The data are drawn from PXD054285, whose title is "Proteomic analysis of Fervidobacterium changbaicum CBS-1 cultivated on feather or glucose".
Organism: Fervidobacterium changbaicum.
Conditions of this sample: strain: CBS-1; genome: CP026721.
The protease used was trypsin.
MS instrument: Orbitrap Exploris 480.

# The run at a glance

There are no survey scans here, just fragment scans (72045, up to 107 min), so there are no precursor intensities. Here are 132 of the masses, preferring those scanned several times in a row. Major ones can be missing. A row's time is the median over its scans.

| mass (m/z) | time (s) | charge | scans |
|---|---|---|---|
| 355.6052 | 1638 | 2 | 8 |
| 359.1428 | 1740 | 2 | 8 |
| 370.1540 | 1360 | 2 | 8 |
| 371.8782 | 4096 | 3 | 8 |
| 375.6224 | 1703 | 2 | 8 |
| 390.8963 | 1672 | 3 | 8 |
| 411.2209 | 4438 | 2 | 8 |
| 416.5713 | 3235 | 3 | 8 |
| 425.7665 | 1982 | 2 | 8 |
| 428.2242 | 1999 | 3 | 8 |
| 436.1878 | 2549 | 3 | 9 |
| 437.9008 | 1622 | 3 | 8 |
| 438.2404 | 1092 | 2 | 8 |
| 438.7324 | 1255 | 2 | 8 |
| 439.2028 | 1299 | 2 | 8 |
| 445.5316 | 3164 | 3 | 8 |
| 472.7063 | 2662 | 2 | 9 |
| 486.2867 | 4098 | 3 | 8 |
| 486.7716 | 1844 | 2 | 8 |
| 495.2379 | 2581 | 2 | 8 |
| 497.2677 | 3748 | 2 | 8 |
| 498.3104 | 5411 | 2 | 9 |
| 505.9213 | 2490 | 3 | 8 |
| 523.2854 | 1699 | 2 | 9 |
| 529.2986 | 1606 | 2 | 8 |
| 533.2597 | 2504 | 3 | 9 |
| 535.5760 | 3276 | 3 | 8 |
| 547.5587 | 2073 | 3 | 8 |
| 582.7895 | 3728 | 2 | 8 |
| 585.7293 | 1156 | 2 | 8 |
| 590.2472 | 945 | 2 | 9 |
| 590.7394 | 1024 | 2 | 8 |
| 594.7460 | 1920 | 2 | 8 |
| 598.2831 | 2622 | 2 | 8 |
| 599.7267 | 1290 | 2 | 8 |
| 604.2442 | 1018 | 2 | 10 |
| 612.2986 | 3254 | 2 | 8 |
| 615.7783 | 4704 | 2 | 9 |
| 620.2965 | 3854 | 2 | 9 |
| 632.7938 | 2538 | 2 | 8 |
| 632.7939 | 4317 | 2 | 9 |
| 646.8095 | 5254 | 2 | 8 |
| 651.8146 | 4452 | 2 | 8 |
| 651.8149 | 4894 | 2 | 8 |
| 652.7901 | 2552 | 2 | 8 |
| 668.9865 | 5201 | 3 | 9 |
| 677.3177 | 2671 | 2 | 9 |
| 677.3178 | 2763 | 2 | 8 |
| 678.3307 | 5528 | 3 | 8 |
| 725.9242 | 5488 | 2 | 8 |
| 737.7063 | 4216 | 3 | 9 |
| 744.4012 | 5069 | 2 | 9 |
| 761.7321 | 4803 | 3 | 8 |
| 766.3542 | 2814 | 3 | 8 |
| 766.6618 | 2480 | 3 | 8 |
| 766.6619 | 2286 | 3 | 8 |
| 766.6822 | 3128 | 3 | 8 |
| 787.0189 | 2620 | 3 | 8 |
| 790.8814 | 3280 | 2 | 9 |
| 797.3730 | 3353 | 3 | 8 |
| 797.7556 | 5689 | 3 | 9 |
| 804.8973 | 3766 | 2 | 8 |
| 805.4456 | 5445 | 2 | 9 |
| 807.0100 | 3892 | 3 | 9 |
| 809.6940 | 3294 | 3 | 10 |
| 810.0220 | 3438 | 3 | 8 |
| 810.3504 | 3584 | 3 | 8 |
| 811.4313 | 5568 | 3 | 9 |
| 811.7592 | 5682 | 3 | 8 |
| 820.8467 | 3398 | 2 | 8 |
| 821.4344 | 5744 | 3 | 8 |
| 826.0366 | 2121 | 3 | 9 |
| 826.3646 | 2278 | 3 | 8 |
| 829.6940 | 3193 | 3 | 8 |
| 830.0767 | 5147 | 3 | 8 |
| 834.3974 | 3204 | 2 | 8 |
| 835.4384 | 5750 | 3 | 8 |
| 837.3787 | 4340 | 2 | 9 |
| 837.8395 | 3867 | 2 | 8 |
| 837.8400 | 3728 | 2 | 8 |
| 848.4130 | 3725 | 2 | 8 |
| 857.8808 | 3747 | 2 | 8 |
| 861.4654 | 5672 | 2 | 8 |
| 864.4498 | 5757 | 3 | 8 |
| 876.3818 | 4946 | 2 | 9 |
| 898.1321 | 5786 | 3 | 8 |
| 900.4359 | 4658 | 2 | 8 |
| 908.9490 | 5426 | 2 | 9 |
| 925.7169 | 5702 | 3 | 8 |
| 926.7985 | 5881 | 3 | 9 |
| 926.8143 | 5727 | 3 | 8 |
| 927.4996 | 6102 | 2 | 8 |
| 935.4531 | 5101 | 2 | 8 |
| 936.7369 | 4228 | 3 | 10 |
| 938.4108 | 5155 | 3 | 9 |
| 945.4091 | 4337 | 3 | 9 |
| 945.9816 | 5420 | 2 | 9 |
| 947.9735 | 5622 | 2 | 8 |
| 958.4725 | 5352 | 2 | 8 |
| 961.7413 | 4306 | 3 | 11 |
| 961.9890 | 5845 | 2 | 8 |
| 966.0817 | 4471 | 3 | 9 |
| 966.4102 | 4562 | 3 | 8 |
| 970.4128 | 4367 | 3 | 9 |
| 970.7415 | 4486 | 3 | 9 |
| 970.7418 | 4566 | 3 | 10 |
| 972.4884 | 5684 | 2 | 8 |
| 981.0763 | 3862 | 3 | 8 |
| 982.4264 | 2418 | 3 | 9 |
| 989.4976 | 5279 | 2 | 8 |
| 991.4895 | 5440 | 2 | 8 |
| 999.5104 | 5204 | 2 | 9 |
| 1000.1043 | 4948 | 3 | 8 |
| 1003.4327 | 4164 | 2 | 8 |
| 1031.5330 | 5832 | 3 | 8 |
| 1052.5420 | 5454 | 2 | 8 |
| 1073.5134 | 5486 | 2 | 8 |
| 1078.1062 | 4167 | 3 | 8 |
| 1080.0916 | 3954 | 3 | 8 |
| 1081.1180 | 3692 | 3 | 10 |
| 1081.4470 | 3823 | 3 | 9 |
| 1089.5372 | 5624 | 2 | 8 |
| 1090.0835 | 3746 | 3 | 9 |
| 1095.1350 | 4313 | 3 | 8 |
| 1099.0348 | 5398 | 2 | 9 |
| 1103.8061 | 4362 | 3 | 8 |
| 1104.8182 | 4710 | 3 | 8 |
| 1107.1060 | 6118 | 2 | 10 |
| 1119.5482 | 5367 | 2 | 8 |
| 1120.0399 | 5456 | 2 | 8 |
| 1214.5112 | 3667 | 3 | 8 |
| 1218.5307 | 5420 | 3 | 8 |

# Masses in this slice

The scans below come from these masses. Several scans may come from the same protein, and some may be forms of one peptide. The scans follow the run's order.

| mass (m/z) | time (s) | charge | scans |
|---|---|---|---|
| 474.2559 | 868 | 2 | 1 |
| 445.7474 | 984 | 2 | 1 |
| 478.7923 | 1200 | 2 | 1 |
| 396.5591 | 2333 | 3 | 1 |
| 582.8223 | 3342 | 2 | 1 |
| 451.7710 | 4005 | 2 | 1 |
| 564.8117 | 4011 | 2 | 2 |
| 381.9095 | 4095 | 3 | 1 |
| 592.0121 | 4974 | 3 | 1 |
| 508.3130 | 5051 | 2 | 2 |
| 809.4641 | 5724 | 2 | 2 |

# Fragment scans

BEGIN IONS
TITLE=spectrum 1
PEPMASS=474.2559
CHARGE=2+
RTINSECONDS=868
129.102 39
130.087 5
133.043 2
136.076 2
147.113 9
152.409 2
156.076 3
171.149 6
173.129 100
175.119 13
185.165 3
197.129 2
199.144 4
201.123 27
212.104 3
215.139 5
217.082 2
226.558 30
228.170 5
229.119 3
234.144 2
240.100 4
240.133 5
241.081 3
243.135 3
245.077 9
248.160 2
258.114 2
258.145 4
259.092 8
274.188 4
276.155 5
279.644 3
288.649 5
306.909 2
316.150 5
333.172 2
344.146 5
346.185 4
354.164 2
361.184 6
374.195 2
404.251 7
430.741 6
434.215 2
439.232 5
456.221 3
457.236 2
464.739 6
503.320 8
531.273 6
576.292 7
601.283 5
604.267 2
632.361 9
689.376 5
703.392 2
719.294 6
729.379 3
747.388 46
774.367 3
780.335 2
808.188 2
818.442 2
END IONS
Putative peptide: SLDEVKEK
Confidence: confident
From: DNA-directed RNA polymerase subunit alpha (rpoA, A0ABX5QRN4)
Matched peaks:
173.129	a2
747.388	y6
129.102	y1-H2O
201.123	b2
245.077	internal DE
147.113	y1
632.361	y5
503.320	y4
404.251	y3
430.741	y7++
344.146	internal DEV
130.087	y1-NH3
316.150	b3
276.155	y2
228.170	internal VK
258.145	y2-H2O
229.119	internal LD
729.379	y6-H2O
374.195	y6++
217.082	internal DE-CO

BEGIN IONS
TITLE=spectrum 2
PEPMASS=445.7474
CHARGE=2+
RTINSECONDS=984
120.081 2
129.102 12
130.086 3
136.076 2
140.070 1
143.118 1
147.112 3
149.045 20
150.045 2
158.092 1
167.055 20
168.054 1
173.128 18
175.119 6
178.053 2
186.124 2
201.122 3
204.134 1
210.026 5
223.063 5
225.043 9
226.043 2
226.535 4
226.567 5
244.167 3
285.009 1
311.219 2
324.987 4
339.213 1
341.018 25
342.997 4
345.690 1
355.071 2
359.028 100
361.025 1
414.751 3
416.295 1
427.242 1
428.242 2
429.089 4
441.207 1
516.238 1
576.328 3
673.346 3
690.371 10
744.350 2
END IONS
Putative peptide: SLNC[+57.0215]LKR
Confidence: probable
From: DNA-directed RNA polymerase subunit alpha (rpoA, A0ABX5QRN4)
Matched peaks:
173.128	a2
690.371	y5
175.119	y1
201.122	b2
576.328	y4
673.346	y5-NH3
345.690	y5++
158.092	y1-NH3
416.295	y3

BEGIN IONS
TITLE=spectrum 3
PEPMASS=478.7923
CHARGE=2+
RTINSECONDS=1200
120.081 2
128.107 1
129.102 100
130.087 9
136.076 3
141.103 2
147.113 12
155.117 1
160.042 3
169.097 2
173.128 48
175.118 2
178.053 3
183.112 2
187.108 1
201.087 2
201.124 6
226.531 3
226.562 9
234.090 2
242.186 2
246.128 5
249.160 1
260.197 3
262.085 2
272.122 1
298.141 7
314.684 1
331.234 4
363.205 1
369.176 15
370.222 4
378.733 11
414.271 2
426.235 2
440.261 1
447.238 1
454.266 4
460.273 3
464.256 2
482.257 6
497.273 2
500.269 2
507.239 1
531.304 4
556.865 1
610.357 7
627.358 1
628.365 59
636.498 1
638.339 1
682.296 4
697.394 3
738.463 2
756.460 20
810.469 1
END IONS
Putative peptide: SIKPAEALK
Confidence: confident
From: DNA-directed RNA polymerase subunit alpha (rpoA, A0ABX5QRN4)
Matched peaks:
129.102	y1-H2O
628.365	y6
173.128	a2
756.460	y7
369.176	internal PAEA
147.113	y1
378.733	y7++
130.087	y1-NH3
610.357	y6-H2O
298.141	internal PAE
482.257	internal PAEAL
201.124	b2
331.234	y3
531.304	y5
370.222	y7-NH3++
460.273	y4
260.197	y2
697.394	b7
169.097	internal PA
242.186	y2-H2O
201.087	internal AE
426.235	internal KPAE
141.103	internal PA-CO
183.112	b2-H2O
810.469	b8
249.160	b5++
272.122	internal AEA
314.684	y6++

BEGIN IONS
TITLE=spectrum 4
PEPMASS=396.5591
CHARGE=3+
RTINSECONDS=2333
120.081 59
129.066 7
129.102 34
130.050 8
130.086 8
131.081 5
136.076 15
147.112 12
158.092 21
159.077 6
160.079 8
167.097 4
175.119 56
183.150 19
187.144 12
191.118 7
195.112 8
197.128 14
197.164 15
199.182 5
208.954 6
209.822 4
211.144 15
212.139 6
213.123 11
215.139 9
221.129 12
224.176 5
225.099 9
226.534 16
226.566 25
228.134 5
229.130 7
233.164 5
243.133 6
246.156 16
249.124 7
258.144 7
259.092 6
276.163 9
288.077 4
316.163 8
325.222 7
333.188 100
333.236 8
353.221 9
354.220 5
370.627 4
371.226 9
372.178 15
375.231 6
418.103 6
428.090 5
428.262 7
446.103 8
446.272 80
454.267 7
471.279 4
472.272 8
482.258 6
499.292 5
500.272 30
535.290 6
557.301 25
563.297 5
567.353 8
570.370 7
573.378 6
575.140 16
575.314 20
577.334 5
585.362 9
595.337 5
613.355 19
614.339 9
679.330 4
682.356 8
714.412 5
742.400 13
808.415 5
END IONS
Putative peptide: KIEELELSAR
Confidence: confident
From: DNA-directed RNA polymerase subunit alpha (rpoA, A0ABX5QRN4)
Matched peaks:
333.188	y3
446.272	y4
175.119	y1
500.272	b4
557.301	y5-H2O
158.092	y1-NH3
575.314	y5
613.355	b5
246.156	y2
372.178	internal IEE
742.400	b6
371.226	b3
353.221	b3-H2O
585.362	a5
215.139	internal IE-CO
316.163	y3-NH3
472.272	a4
229.130	y2-NH3
428.262	y4-H2O
259.092	internal EE
482.258	b4-H2O
243.133	internal IE
159.077	internal SA
224.176	b2-H2O
131.081	internal SA-CO
167.097	y3++

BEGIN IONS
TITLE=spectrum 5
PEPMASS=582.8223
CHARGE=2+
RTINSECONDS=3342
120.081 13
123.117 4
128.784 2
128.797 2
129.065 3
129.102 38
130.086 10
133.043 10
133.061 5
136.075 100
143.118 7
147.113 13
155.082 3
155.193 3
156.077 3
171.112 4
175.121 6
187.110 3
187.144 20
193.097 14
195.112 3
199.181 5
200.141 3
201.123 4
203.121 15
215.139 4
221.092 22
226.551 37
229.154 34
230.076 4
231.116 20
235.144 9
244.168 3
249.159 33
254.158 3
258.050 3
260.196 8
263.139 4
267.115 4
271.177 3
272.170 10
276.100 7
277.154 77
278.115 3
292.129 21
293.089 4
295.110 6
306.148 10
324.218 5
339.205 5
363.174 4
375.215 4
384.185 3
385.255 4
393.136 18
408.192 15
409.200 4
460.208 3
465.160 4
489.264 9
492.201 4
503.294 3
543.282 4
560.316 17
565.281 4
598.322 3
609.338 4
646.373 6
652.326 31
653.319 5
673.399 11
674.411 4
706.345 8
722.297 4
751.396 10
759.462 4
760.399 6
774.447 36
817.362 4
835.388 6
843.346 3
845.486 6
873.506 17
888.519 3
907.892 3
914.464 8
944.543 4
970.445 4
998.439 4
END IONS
Putative peptide: GYAVTIGNTLR
Confidence: confident
From: DNA-directed RNA polymerase subunit alpha (rpoA, A0ABX5QRN4)
Matched peaks:
136.075	immonium Y
774.447	y7
221.092	b2
292.129	b3
873.506	y8
560.316	y5
193.097	a2
673.399	y6
175.121	y1
944.543	y9
543.282	y5-NH3
503.294	y4
271.177	y2-NH3
Probable co-eluting peptide: LKEGDYEYVYNDIK (3+, m/z 583.62): y1 147.113, y2 260.196, y4 489.264, y5 652.326, b6 706.345, y6 751.396, b7 835.388, y7 914.464

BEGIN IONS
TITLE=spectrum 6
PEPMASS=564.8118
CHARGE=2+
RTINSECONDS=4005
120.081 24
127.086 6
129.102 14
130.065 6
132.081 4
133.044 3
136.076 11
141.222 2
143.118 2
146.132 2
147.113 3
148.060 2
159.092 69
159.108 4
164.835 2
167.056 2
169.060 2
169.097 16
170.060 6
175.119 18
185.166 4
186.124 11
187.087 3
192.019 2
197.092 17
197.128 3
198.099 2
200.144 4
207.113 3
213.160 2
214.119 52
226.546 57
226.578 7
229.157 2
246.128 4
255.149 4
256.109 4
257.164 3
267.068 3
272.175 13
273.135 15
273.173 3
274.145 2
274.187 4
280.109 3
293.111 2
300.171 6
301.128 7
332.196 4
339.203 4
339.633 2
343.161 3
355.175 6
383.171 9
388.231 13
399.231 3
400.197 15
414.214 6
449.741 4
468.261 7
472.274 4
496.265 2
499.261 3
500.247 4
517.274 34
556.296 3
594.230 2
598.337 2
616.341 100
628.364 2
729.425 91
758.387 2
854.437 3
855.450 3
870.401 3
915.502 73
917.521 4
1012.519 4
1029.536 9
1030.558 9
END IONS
Putative peptide: VNWLVENVR
Confidence: confident
From: DNA-directed RNA polymerase subunit alpha (rpoA, A0ABX5QRN4)
Matched peaks:
616.341	y5
729.425	y6
915.502	y7
159.092	immonium W
214.119	b2
517.274	y4
175.119	y1
197.092	b2-NH3
273.135	internal NW-CO
400.197	b3
272.175	internal WL-CO
388.231	y3
186.124	a2
1029.536	y8
383.171	b3-NH3
301.128	internal NW
300.171	internal WL
414.214	internal NWL
449.741	y7-NH3++
1012.519	y8-NH3
185.166	internal LV-CO
274.187	y2
500.247	y4-NH3
556.296	parent-NH3++
499.261	y4-H2O
257.164	y2-NH3
343.161	internal VEN
213.160	internal LV
598.337	y5-H2O

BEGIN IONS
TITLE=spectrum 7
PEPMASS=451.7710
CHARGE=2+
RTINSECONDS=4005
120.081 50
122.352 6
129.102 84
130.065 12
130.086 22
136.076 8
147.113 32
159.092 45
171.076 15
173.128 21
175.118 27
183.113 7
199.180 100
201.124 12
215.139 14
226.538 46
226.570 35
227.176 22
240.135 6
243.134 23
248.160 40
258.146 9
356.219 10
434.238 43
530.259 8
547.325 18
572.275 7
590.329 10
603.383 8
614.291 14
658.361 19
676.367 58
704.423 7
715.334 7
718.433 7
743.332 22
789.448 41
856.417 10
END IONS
Putative peptide: ILEIWTK
Confidence: confident
From: DNA-directed RNA polymerase subunit alpha (rpoA, A0ABX5QRN4)
Matched peaks:
199.180	a2
129.102	y1-H2O
676.367	y5
159.092	immonium W
434.238	y3
789.448	y6
248.160	y2
147.113	y1
243.134	internal LE
227.176	b2
130.086	y1-NH3
658.361	y5-H2O
547.325	y4
215.139	internal LE-CO
356.219	b3
530.259	internal EIWT

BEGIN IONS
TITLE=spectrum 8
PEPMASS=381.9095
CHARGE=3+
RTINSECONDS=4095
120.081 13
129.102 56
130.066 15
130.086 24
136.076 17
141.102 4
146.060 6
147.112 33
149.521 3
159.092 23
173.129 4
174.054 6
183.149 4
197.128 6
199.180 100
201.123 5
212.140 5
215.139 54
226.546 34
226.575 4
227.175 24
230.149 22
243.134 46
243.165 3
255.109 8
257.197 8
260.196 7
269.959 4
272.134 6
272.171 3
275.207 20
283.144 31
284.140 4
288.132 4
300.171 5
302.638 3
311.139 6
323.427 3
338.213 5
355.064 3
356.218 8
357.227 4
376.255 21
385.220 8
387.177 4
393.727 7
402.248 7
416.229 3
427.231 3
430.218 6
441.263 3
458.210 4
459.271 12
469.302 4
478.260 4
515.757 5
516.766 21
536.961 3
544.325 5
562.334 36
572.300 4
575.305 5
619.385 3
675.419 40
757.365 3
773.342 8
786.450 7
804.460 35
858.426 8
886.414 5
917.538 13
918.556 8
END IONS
Relative to scan 7, this peptide measures about 241.18 Da heavier. The peaks in common include that scan's b2 and y1. Moved by the same mass: scan 7's y3 to 675.419 (y5 here), y5 to 917.538 (y7 here).
Putative peptide: LILEIWTKK
Confidence: confident
From: DNA-directed RNA polymerase subunit alpha (rpoA, A0ABX5QRN4)
Matched peaks:
199.180	a2
129.102	y1-H2O
215.139	internal LE-CO
243.134	internal LE
675.419	y5
562.334	y4
804.460	y6
147.112	y1
130.086	y1-NH3
227.175	b2
159.092	immonium W
230.149	internal TK
376.255	y3
275.207	y2
917.538	y7
459.271	y7++
356.218	internal ILE
257.197	y2-H2O
786.450	y6-H2O
393.727	y6-H2O++
300.171	internal IW
544.325	y4-H2O
338.213	y5++
212.140	internal TK-H2O
288.132	internal WT
469.302	b4
416.229	internal WTK

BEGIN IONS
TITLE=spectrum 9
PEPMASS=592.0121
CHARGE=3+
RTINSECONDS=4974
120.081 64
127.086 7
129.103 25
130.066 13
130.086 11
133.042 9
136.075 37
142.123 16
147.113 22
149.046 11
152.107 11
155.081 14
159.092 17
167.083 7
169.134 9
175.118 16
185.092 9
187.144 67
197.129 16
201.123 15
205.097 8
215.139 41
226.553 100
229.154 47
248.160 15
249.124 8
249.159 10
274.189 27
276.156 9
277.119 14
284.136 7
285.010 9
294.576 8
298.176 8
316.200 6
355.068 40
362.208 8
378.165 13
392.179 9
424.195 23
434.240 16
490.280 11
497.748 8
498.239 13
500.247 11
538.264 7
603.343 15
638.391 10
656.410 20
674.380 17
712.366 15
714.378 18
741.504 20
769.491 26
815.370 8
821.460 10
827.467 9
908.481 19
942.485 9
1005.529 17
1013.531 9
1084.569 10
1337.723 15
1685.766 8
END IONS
Putative peptide: RVLLSSIPSFAITDVR
Confidence: confident
From: DNA-directed RNA polymerase subunit alpha (rpoA, A0ABX5QRN4)
Matched peaks:
120.081	b2-NH3++
274.189	y2
769.491	b7
656.410	b6
908.481	y8
674.380	y6
1005.529	y9
175.118	y1
603.343	y5
638.391	b6-H2O
298.176	internal SIP

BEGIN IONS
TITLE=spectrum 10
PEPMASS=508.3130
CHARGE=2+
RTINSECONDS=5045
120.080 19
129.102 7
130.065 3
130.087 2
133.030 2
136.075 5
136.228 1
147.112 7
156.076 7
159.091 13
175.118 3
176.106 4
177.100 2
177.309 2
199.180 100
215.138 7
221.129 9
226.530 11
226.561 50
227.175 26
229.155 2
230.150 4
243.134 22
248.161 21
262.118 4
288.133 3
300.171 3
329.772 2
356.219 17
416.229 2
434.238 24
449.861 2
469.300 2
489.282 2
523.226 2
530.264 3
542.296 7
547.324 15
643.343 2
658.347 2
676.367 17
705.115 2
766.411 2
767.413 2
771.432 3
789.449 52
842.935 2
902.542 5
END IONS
Against scan 7, this peptide measures about 113.08 Da heavier. Shared peaks include that scan's b2, y1, y2, y3, y4, y5 and y6. Moved by the same mass: scan 7's b3 to 469.300 (b4 here).
Putative peptide: LILEIWTK
Confidence: confident
From: DNA-directed RNA polymerase subunit alpha (rpoA, A0ABX5QRN4)
Matched peaks:
199.180	a2
789.449	y6
227.175	b2
434.238	y3
243.134	internal LE
248.161	y2
356.219	internal ILE
676.367	y5
547.324	y4
159.091	immonium W
215.138	internal LE-CO
129.102	y1-H2O
542.296	internal LEIW
147.112	y1
902.542	y7
230.150	y2-H2O
288.133	internal WT
771.432	y6-H2O
300.171	internal IW
416.229	y3-H2O
469.300	b4
658.347	y5-H2O
130.087	y1-NH3

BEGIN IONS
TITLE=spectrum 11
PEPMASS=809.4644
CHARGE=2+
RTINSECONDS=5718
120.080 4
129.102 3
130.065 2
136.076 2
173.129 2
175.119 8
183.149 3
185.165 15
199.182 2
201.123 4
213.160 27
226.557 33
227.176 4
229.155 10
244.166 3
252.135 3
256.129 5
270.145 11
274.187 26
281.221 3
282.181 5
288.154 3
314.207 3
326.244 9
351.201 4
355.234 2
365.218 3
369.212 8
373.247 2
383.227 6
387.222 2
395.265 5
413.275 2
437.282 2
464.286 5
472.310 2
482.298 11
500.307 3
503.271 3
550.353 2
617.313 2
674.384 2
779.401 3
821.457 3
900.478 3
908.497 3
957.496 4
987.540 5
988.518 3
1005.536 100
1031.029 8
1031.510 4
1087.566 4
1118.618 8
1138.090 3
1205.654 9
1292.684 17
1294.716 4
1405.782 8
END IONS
Relative to scan 9, the neutral mass is about 156.10 Da lighter. Shared peaks include scan 9's y1, y2, y6 and y9. Moved by the same mass: that scan's b6 to 500.307 (b5 here).
Putative peptide: VLLSSIPSFAITDVR
Confidence: confident
From: DNA-directed RNA polymerase subunit alpha (rpoA, A0ABX5QRN4)
Matched peaks:
1005.536	y9
213.160	b2
274.187	y2
1292.684	y12
185.165	a2
482.298	b5-H2O
270.145	internal LSS-H2O
1205.654	y11
326.244	b3
175.119	y1
1118.618	y10
395.265	b4-H2O
201.123	internal LS
120.080	immonium F
227.176	internal LL
288.154	internal LSS
314.207	internal LLS
821.457	y7
503.271	y9++
988.518	y9-NH3
500.307	b5
674.384	y6
472.310	a5
199.182	internal LL-CO
173.129	internal LS-CO
413.275	b4

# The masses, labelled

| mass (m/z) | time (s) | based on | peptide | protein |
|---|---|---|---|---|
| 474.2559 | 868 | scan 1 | SLDEVKEK | rpoA |
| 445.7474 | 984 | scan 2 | SLNC[+57.0215]LKR | rpoA |
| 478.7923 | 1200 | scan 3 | SIKPAEALK | rpoA |
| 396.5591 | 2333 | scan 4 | KIEELELSAR | rpoA |
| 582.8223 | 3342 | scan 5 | GYAVTIGNTLR | rpoA |
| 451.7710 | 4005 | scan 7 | ILEIWTK | rpoA |
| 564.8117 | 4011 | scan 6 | VNWLVENVR | rpoA |
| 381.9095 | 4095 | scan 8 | LILEIWTKK | rpoA |
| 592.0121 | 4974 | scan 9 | RVLLSSIPSFAITDVR | rpoA |
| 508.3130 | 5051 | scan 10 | LILEIWTK | rpoA |
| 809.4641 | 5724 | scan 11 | VLLSSIPSFAITDVR | rpoA |

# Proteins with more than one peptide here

- Scans 1, 2, 3, 4, 5, 6, 7, 8, 9, 10 and 11: 11 peptides of DNA-directed RNA polymerase subunit alpha (rpoA, A0ABX5QRN4). These scans cover residues 33-59, 181-189, 199-216, 264-280 and 307-314 of its 328 residues.